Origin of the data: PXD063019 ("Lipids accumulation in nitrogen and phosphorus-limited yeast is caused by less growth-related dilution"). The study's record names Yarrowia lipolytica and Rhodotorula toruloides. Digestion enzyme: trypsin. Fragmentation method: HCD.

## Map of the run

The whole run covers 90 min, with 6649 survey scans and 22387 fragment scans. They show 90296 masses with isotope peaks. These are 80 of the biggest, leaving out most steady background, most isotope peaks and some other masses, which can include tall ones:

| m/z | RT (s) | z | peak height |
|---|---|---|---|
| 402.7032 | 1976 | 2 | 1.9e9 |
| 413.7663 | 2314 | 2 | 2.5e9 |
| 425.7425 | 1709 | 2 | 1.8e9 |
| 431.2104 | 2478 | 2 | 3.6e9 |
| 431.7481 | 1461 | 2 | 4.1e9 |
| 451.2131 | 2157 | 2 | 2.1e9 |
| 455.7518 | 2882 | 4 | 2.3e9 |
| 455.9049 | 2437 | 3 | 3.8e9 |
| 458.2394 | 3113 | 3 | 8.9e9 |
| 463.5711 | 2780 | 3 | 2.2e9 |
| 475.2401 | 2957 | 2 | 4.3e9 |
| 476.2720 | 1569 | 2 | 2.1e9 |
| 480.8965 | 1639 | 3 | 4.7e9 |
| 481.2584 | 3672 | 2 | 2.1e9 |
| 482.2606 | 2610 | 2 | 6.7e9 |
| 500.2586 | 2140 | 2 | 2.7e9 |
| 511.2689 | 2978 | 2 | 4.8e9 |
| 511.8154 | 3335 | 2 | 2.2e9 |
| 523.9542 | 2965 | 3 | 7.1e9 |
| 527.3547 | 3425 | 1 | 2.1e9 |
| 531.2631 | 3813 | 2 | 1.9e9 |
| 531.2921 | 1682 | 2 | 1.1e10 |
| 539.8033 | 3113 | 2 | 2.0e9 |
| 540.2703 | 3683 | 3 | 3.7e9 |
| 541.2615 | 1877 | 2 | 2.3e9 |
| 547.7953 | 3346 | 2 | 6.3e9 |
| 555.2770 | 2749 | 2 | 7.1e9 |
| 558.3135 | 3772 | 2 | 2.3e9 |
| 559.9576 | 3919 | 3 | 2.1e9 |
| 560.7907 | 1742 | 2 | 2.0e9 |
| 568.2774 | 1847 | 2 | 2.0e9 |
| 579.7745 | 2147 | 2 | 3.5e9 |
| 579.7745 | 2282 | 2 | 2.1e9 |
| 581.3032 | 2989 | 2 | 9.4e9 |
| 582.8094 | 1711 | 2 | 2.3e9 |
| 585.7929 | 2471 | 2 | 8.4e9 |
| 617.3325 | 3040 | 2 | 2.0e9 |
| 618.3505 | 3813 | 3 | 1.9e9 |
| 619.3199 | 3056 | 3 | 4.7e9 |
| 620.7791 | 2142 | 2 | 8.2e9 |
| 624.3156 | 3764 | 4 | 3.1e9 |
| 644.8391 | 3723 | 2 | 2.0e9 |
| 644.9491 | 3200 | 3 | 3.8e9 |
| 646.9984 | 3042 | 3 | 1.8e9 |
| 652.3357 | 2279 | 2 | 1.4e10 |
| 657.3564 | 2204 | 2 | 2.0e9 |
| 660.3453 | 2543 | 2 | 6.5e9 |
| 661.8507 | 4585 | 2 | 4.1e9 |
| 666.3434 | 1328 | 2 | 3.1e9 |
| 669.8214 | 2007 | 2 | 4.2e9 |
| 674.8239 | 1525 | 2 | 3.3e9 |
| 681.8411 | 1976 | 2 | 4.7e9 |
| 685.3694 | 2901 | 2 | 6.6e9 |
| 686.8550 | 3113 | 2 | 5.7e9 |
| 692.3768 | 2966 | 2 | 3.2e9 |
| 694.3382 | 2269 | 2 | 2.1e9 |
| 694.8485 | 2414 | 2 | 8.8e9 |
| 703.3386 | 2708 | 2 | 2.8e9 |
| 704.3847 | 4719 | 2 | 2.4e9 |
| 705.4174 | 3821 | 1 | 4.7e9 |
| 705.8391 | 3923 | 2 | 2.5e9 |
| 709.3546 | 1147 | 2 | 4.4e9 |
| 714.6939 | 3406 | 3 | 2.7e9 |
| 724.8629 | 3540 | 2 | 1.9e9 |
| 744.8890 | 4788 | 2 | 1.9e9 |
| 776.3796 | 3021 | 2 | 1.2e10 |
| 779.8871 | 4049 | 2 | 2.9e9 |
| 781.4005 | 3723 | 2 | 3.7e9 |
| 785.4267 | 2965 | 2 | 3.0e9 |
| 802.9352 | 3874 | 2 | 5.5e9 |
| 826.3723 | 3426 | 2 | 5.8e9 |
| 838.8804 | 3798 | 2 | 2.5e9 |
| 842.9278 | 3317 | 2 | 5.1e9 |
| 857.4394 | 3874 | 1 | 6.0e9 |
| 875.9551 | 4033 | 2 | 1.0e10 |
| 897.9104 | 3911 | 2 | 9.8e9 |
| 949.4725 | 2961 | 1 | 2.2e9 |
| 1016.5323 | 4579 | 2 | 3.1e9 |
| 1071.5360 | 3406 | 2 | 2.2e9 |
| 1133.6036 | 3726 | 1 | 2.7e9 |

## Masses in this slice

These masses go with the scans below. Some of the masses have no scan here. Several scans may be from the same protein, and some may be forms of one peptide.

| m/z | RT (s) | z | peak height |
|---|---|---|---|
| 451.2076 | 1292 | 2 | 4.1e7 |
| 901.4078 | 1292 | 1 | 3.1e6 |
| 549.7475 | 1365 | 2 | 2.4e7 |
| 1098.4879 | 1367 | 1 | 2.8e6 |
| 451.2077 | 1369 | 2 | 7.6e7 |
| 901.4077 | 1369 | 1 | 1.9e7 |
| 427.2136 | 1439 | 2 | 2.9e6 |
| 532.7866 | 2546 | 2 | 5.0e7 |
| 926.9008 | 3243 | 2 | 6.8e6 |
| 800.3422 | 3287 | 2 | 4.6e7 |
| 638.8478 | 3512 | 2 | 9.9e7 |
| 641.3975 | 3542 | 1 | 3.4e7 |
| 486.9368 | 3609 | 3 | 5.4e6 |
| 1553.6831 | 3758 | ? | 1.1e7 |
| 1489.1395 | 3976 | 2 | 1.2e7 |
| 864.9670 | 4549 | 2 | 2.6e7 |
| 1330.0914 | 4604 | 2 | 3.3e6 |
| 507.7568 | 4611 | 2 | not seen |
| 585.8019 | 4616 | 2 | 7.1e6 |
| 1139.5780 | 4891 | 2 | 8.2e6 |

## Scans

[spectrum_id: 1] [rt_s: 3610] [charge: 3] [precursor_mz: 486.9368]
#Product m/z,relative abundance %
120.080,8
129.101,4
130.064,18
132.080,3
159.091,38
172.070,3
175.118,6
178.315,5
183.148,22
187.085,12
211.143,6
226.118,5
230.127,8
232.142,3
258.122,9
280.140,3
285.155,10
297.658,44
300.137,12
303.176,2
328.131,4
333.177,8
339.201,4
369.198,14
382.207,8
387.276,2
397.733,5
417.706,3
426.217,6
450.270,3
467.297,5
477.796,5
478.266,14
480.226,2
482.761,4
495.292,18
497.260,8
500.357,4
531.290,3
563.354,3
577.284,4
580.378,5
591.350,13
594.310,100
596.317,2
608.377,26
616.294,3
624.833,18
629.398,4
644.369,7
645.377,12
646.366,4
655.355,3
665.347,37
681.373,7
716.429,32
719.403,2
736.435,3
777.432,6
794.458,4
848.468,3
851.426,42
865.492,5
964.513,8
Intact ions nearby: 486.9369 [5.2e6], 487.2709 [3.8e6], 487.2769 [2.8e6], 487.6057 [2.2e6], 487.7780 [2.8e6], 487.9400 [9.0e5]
Putative peptide: PLGNLLWAPQHGR, very high
Ion assignments:
y1 175.118
y2 232.142
y3 369.198
y4 497.260
y5 594.310
y5^2+ 297.658
y6 665.347
y6^2+ 333.177
y7 851.426
y7^2+ 426.217
y8 964.513
y8^2+ 482.761
y10^2+ 596.317
y11^2+ 624.833
y12^2+ 681.373
b2 211.143
b4 382.207
b5 495.292
b6 608.377
b7 794.458
b8 865.492
y4-17 480.226
y5-17 577.284
y7-17^2+ 417.706
b5-17 478.266
b6-17 591.350
b7-17 777.432
b8-17 848.468
a2 183.148
a5 467.297
a6 580.378
int. GN 172.070
int. PQ 226.118
int. WA-28 230.127
int. WA 258.122
int. LGN 285.155
imm(W) 159.091

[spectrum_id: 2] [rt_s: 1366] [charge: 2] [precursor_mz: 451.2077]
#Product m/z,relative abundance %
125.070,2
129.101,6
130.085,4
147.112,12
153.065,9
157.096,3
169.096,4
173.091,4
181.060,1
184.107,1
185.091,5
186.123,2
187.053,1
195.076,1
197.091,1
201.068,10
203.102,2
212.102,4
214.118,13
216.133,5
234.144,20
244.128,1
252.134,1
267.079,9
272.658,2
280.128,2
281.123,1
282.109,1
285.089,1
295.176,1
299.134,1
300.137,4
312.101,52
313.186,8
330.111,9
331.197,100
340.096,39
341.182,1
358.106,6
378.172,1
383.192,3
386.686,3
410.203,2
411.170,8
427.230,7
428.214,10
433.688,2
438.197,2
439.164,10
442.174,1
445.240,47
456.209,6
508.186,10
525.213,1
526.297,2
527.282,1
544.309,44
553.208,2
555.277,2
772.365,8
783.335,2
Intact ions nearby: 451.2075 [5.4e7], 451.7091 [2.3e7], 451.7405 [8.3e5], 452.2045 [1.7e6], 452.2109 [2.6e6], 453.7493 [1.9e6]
Putative peptide: EC[Nethylmaleimide]VNPSK, very high
Ion assignments:
y1 147.112
y2 234.144
y3 331.197
y4 445.240
y5 544.309
y5^2+ 272.658
y6 772.365
y6^2+ 386.686
b2 358.106
y1-18 129.101
y1-17 130.085
y2-18 216.133
y3-18 313.186
y4-18 427.230
y4-17 428.214
y4-18^2+ 214.118
y5-18 526.297
y5-17 527.282
y6-17^2+ 378.172
b2-18 340.096
b3-18 439.164
b4-18 553.208
a2 330.111
int. PS-28 157.096
int. NP-28 184.107
int. PS 185.091
int. NP 212.102
int. NPS-18 281.123
int. NPS 299.134
int. C[Nethylmaleimide]VN 442.174

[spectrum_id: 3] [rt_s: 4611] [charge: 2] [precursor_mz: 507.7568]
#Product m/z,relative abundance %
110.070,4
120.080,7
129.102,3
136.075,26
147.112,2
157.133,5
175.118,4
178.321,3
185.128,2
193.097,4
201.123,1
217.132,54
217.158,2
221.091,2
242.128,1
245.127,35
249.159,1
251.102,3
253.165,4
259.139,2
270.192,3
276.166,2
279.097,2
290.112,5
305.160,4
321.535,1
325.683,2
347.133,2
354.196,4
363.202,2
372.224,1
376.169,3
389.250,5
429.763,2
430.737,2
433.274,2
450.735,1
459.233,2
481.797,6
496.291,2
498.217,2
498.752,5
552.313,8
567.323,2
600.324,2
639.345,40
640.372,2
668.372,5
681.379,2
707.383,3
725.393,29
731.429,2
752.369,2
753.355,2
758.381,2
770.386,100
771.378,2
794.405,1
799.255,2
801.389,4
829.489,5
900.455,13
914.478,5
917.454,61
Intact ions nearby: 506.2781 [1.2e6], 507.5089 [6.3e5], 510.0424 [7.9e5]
Putative peptide: PFMSYLTR, very high
Ion assignments:
y1 175.118
y2 276.166
y3 389.250
y4 552.313
y5 639.345
y6 770.386
y7 917.454
y7^2+ 459.233
b2 245.127
b3 376.169
y2-17 259.139
y3-17 372.224
y6-18 752.369
y6-17 753.355
a2 217.132
p-18^2+ 498.752
int. SY 251.102
imm(F) 120.080
imm(Y) 136.075

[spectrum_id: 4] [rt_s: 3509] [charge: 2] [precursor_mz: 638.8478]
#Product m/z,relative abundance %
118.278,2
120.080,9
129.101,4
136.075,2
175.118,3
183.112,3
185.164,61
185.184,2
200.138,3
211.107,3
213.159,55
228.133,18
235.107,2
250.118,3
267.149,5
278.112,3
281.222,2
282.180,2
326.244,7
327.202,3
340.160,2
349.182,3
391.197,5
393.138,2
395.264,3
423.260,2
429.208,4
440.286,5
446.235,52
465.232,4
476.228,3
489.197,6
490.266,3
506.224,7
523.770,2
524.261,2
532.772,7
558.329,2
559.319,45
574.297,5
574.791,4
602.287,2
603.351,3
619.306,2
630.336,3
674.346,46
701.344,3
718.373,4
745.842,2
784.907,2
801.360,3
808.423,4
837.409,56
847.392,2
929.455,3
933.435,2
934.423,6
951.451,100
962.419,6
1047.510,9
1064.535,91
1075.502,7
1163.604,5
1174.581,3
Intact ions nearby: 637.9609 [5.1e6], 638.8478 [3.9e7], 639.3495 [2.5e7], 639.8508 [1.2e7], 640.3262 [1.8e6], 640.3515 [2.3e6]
Putative peptide: LVINYDLPSSR, very high
Ion assignments:
y1 175.118
y3 349.182
y4 446.235
y5 559.319
y6 674.346
y7 837.409
y8 951.451
y8^2+ 476.228
y9 1064.535
y9^2+ 532.772
y10 1163.604
b2 213.159
b3 326.244
b4 440.286
b5 603.351
b6 718.373
y4-17 429.208
y8-18 933.435
y8-17 934.423
y9-17 1047.510
y9-18^2+ 523.770
y9-17^2+ 524.261
b4-17 423.260
b6-17 701.344
a2 185.164
p-17^2+ 630.336
int. IN-28 200.138
int. IN 228.133
int. NY-28 250.118
int. NY 278.112
int. VIN 327.202
int. INY 391.197
int. NYD 393.138
int. VINY 490.266
int. INYD 506.224
imm(Y) 136.075

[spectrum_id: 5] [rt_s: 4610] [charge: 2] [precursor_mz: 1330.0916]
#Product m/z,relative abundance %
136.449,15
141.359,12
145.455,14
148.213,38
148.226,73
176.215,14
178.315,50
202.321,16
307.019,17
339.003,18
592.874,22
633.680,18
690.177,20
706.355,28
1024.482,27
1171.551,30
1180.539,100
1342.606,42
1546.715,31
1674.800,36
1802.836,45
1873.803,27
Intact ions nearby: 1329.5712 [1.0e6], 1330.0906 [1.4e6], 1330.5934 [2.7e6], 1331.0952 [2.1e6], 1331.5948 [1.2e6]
Putative peptide: AC[Nethylmaleimide]PQNFAGAGAGFGGGFGGGFGGPGYGAK, high
Ion assignments:
y8 706.355
y12 1024.482
y13 1171.551
y16 1342.606
y18 1546.715
y22 1802.836
y27^2+ 1180.539

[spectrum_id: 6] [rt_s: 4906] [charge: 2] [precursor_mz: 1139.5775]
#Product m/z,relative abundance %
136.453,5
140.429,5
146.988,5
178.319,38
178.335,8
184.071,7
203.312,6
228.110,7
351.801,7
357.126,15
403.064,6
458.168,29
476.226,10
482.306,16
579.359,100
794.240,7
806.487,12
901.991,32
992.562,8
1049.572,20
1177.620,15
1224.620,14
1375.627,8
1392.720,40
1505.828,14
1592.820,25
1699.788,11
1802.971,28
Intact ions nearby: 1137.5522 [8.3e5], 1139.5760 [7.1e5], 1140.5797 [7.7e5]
Putative peptide: [Acetyl]-MNSTPISISQQGGENLPPPLR, very high
Ion assignments:
y4 482.306
y5 579.359
y7 806.487
y10 1049.572
y11 1177.620
y13 1392.720
y15 1592.820
y17 1802.971
y17^2+ 901.991
b16 1699.788
b3-18 357.126
b4-18 458.168

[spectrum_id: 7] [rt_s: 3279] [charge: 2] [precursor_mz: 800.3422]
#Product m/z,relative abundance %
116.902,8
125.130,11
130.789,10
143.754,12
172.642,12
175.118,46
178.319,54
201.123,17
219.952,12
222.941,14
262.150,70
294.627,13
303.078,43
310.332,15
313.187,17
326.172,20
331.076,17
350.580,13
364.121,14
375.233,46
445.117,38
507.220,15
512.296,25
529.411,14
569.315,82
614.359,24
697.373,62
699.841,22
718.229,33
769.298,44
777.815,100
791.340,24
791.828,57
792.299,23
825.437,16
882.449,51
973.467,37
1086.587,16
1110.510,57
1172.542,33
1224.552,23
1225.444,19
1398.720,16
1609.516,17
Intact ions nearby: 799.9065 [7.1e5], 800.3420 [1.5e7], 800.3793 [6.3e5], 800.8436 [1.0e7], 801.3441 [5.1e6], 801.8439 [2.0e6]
Putative peptide: C[Nethylmaleimide]FNC[Nethylmaleimide]GQQGHISR, very high
Ion assignments:
y1 175.118
y2 262.150
y3 375.233
y4 512.296
y5 569.315
y6 697.373
y7 825.437
y8 882.449
y9 1110.510
y10 1224.552
b4 718.229
b9 1225.444
p-18^2+ 791.340
p-17^2+ 791.828
int. IS 201.123

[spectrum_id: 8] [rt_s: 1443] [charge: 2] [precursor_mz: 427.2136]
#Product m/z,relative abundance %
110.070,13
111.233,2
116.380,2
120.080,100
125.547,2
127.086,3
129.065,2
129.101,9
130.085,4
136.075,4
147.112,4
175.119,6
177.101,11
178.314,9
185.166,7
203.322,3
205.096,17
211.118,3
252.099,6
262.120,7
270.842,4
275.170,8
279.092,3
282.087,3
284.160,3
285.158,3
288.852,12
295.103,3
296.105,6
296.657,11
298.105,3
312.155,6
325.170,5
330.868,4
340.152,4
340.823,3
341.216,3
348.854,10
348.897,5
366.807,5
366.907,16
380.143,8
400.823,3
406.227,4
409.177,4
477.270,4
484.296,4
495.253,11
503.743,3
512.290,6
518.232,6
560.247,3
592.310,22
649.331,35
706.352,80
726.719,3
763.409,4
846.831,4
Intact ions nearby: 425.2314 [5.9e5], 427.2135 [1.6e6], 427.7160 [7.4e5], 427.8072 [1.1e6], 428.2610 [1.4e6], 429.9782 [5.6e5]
Putative peptide: FGGPGYGAK, very high
Ion assignments:
y1 147.112
y3 275.170
y5 495.253
y6 592.310
y6^2+ 296.657
y7 649.331
y7^2+ 325.170
y8 706.352
b2 205.096
b3 262.120
y1-18 129.101
y1-17 130.085
a2 177.101
int. GA 129.065
imm(F) 120.080
imm(Y) 136.075

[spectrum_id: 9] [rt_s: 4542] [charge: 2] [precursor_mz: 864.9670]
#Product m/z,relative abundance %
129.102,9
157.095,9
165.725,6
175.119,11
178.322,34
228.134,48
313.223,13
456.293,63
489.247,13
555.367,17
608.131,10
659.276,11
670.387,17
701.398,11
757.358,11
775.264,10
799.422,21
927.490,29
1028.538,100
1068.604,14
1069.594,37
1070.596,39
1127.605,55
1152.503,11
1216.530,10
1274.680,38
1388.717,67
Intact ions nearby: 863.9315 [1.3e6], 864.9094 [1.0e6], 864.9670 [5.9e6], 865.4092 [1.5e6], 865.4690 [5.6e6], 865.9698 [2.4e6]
Putative peptide: GVAINFVTQEDVPALR, very high
Ion assignments:
y1 175.119
y4 456.293
y5 555.367
y6 670.387
y7 799.422
y8 927.490
y9 1028.538
y10 1127.605
y11 1274.680
y12 1388.717
b2 157.095
b3 228.134
b7 701.398
a2 129.102

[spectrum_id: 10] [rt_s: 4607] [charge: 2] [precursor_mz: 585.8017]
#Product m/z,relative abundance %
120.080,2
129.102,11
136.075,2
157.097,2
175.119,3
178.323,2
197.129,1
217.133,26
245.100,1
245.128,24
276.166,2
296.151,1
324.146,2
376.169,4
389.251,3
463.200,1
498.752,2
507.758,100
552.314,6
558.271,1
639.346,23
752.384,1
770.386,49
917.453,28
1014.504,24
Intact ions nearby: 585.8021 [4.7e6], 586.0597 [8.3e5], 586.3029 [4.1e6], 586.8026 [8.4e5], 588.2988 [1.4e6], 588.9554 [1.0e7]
Compared with scan 3, the neutral mass is about 156.09 Da heavier. Recurring here: scan 3's y1, y2, y3, y4, y5, y6 and y7.
Putative peptide: GVPFMSYLTR, very high
Ion assignments:
y1 175.119
y2 276.166
y3 389.251
y4 552.314
y5 639.346
y6 770.386
y7 917.453
y8 1014.504
y8^2+ 507.758
b2 157.097
y8-18^2+ 498.752
a2 129.102
int. VP 197.129
int. PF-28 217.133
int. PF 245.128
int. PFM 376.169
int. PFMS 463.200
imm(F) 120.080
imm(Y) 136.075

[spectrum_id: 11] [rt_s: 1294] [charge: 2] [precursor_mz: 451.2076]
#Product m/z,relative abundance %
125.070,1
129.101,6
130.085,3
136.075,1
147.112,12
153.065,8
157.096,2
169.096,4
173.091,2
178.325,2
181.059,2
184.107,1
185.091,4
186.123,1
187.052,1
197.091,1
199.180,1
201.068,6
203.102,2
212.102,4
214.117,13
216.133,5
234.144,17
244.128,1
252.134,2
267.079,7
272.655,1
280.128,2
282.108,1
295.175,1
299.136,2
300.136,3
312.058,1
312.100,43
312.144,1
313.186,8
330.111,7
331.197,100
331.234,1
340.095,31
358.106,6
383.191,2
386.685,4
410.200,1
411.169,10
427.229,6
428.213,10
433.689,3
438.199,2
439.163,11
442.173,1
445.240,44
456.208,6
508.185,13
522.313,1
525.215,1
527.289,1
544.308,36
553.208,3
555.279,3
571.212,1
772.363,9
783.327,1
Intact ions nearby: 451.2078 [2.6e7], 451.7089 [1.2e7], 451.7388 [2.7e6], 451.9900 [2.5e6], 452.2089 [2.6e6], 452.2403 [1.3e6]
The same precursor as scan 2. Shared peaks include scan 2's y1, y2, y3, y4, y5, y5^2+, y6 and y6^2+.
Putative peptide: EC[Nethylmaleimide]VNPSK, very high
Ion assignments:
y1 147.112
y2 234.144
y3 331.197
y4 445.240
y5 544.308
y5^2+ 272.655
y6 772.363
y6^2+ 386.685
b2 358.106
b4 571.212
y1-18 129.101
y1-17 130.085
y2-18 216.133
y3-18 313.186
y4-18 427.229
y4-17 428.213
y4-18^2+ 214.117
b2-18 340.095
b3-18 439.163
b4-18 553.208
a2 330.111
int. PS-28 157.096
int. NP-28 184.107
int. PS 185.091
int. NP 212.102
int. NPS 299.136
int. C[Nethylmaleimide]VN 442.173

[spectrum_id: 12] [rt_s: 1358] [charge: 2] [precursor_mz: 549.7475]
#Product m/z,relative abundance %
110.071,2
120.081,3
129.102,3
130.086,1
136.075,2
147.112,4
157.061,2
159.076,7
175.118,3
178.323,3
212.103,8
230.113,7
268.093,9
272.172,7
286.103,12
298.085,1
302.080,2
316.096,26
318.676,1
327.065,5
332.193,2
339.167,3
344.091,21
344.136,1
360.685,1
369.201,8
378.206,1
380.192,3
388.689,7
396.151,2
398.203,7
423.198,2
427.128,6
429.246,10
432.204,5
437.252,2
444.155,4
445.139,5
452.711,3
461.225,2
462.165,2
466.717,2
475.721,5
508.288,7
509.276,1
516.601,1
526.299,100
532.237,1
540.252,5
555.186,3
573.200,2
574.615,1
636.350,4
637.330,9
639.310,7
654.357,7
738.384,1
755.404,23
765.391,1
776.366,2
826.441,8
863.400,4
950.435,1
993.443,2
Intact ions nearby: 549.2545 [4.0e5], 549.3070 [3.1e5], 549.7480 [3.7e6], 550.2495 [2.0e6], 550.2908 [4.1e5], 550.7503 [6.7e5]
Putative peptide: DC[Nethylmaleimide]TQPPGQK, very high
Ion assignments:
y1 147.112
y3 332.193
y4 429.246
y5 526.299
y6 654.357
y7 755.404
y7^2+ 378.206
b2 344.091
b3 445.139
b4 573.200
y1-18 129.102
y1-17 130.086
y5-17 509.276
y6-17 637.330
y7-17 738.384
y7-18^2+ 369.201
b3-18 427.128
b4-18 555.186
a2 316.096
int. TQ-18 212.103
int. TQ 230.113
int. QPPG 380.192

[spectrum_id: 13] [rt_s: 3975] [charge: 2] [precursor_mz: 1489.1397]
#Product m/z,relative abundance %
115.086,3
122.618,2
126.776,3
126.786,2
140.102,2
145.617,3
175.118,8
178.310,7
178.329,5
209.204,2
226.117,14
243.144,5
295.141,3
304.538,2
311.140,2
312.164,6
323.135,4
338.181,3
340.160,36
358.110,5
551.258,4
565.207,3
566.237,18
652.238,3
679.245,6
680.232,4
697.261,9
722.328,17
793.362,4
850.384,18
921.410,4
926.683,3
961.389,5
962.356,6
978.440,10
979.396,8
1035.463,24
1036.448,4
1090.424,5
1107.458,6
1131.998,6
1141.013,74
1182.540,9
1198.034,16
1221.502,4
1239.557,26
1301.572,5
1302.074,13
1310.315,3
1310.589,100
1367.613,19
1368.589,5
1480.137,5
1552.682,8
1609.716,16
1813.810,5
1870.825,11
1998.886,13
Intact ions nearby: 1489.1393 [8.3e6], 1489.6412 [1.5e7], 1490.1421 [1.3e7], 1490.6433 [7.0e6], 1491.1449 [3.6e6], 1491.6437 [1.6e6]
Putative peptide: EC[Nethylmaleimide]PQNPNAGAGGFGGQGAGFGGAGAGVC[Nethylmaleimide]YR, very high
Ion assignments:
y1 175.118
y2 338.181
y3 566.237
y5 722.328
y6 793.362
y7 850.384
y8 921.410
y9 978.440
y10 1035.463
y11 1182.540
y12 1239.557
y13 1310.589
y14 1367.613
y16 1552.682
y17 1609.716
y19 1813.810
y20 1870.825
y22 1998.886
y25^2+ 1141.013
y26^2+ 1198.034
b2 358.110
b5 697.261
b8 979.396
b10 1107.458
b12 1221.502
y28-17^2+ 1302.074
b4-18 565.207
b5-18 679.245
b5-17 680.232
b8-18 961.389
b8-17 962.356
b10-17 1090.424
p-18^2+ 1480.137
int. PQ 226.117
int. PQN 340.160
int. PQNPN 551.258

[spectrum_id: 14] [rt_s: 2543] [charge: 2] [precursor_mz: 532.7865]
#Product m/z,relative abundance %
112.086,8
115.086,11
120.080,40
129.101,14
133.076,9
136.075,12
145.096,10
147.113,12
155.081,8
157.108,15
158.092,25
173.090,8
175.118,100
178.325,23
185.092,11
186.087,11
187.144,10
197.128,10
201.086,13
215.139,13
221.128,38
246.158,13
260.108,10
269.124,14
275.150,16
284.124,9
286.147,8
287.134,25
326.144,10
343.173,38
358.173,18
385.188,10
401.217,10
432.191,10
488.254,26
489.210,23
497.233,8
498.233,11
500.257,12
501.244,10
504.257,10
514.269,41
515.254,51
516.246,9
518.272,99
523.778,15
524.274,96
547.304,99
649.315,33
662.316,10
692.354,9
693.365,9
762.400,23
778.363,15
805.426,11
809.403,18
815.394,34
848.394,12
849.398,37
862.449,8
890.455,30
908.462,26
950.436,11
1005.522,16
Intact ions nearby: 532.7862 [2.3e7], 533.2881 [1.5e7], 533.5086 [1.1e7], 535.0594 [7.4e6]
Putative peptide: RVFDMIQR, very high
Ion assignments:
y1 175.118
y4 547.304
y5 662.316
y6 809.403
y7 908.462
b4 518.272
b5 649.315
b6 762.400
b7 890.455
y1-18 157.108
y1-17 158.092
y2-17 286.147
b4-18 500.257
b4-17 501.244
p-18^2+ 523.778
p-17^2+ 524.274
imm(R-17) 112.086
imm(F) 120.080

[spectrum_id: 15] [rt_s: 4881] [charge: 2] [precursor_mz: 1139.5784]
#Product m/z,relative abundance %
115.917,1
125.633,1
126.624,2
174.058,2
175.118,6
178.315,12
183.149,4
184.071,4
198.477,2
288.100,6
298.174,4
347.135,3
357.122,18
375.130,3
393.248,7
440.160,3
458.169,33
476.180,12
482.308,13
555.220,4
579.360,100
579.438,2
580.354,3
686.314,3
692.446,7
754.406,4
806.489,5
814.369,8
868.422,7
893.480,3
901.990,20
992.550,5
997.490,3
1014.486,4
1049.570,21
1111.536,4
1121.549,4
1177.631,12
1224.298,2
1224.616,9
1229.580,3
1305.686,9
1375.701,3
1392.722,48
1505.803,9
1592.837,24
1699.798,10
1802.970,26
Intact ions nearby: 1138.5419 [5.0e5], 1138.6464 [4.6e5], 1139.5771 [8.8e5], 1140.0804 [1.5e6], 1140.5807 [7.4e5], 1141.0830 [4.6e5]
Same precursor as scan 6 and at about the same time. Shared peaks include that scan's y5, y7, y10, y11, y13, y15, y17 and y17^2+.
Putative peptide: [Acetyl]-MNSTPISISQQGGENLPPPLR, very high
Ion assignments:
y1 175.118
y4 482.308
y5 579.360
y6 692.446
y7 806.489
y9 992.550
y10 1049.570
y11 1177.631
y12 1305.686
y13 1392.722
y14 1505.803
y15 1592.837
y17 1802.970
y17^2+ 901.990
b1 174.058
b2 288.100
b3 375.130
b4 476.180
b6 686.314
b11 1229.580
b16 1699.798
y13-17 1375.701
y17-17^2+ 893.480
b3-18 357.122
b4-18 458.169
b5-18 555.220
b8-18 868.422
a3 347.135
int. PIS 298.174

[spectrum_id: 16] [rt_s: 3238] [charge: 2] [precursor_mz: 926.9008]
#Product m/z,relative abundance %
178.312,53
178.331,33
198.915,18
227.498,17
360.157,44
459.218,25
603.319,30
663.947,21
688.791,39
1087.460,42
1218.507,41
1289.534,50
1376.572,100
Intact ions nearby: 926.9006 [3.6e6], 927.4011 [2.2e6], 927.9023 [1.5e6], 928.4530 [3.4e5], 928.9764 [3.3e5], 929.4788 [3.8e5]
Putative peptide: EFTVSAMHGDM[Oxidation]EQAQR, high
Ion assignments:
y9 1087.460
y10 1218.507
y11 1289.534
y12 1376.572
y12^2+ 688.791
b3-18 360.157
b4-18 459.218

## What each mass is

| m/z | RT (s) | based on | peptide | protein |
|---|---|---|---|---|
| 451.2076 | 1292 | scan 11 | EC[Nethylmaleimide]VNPSK | RHTO0S02e14202g1_1 (A0A061AIK3) |
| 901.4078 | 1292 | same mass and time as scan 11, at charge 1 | EC[Nethylmaleimide]VNPSK | RHTO0S02e14202g1_1 (A0A061AIK3) |
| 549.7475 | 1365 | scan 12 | DC[Nethylmaleimide]TQPPGQK | RHTO0S02e14202g1_1 (A0A061AIK3) |
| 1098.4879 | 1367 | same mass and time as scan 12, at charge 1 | DC[Nethylmaleimide]TQPPGQK | RHTO0S02e14202g1_1 (A0A061AIK3) |
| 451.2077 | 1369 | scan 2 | EC[Nethylmaleimide]VNPSK | RHTO0S02e14202g1_1 (A0A061AIK3) |
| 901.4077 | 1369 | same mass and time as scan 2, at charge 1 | EC[Nethylmaleimide]VNPSK | RHTO0S02e14202g1_1 (A0A061AIK3) |
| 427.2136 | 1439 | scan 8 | FGGPGYGAK | RHTO0S02e14202g1_1 (A0A061AIK3) |
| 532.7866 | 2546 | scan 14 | RVFDMIQR | ATP-dependent RNA helicase eIF4A (A0A0K3CGW5) |
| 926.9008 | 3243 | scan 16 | EFTVSAMHGDM[Oxidation]EQAQR | ATP-dependent RNA helicase eIF4A (A0A0K3CGW5) |
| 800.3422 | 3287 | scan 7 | C[Nethylmaleimide]FNC[Nethylmaleimide]GQQGHISR | RHTO0S02e14202g1_1 (A0A061AIK3) |
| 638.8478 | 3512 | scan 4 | LVINYDLPSSR | ATP-dependent RNA helicase eIF4A (A0A0K3CGW5) |
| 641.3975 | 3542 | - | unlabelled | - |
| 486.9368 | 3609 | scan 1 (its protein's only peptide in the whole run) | PLGNLLWAPQHGR | JmjC domain-containing protein (A0A0K3CDV1) (rests on one peptide) |
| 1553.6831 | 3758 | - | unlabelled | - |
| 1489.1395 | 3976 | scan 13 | EC[Nethylmaleimide]PQNPNAGAGGFGGQGAGFGGAGAGVC[Nethylmaleimide]YR | RHTO0S02e14202g1_1 (A0A061AIK3) |
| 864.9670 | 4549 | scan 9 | GVAINFVTQEDVPALR | ATP-dependent RNA helicase eIF4A (A0A0K3CGW5) |
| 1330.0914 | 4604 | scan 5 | AC[Nethylmaleimide]PQNFAGAGAGFGGGFGGGFGGPGYGAK | RHTO0S02e14202g1_1 (A0A061AIK3) |
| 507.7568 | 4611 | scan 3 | PFMSYLTR | BY PROTMAP: gi|472584610|gb|EMS22196.1| protein of carbohydrate kinase, FGGY type family [Rhodosporidium toruloides NP11] gi|647399283|emb|CDR43850.1| RHTO0S08e07008g1_1 [Rhodosporidium toruloides] (A0A0K3CEY9) |
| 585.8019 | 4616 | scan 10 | GVPFMSYLTR | BY PROTMAP: gi|472584610|gb|EMS22196.1| protein of carbohydrate kinase, FGGY type family [Rhodosporidium toruloides NP11] gi|647399283|emb|CDR43850.1| RHTO0S08e07008g1_1 [Rhodosporidium toruloides] (A0A0K3CEY9) |
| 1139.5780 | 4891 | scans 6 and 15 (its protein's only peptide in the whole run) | [Acetyl]-MNSTPISISQQGGENLPPPLR | BY PROTMAP: gi|342319741|gb|EGU11688.1| Proteophosphoglycan ppg4 [Rhodotorula glutinis ATCC 204091] (A0A0K3CGH8) (rests on one peptide) |

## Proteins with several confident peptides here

- Scans 2, 5, 7, 8, 11, 12 and 13: 6 peptides of RHTO0S02e14202g1_1 (RHTO0S_02e14202g, A0A061AIK3). These scans cover residues 58-87, 97-125 and 139-166 of its 191 residues.
- Scans 3 and 10: 2 peptides of BY PROTMAP: gi|472584610|gb|EMS22196.1| protein of carbohydrate kinase, FGGY type family [Rhodosporidium toruloides NP11] gi|647399283|emb|CDR43850.1| RHTO0S08e07008g1_1 [Rhodosporidium toruloides] (FGENESH: predicted gene_5.543, A0A0K3CEY9). These scans cover residues 397-406 of its 600 residues.
- Scans 4, 9, 14 and 16: 4 peptides of ATP-dependent RNA helicase eIF4A (FGENESH: predicted gene_4.63, A0A0K3CGW5). These scans cover residues 171-178, 306-321, 353-363 and 380-395 of its 416 residues.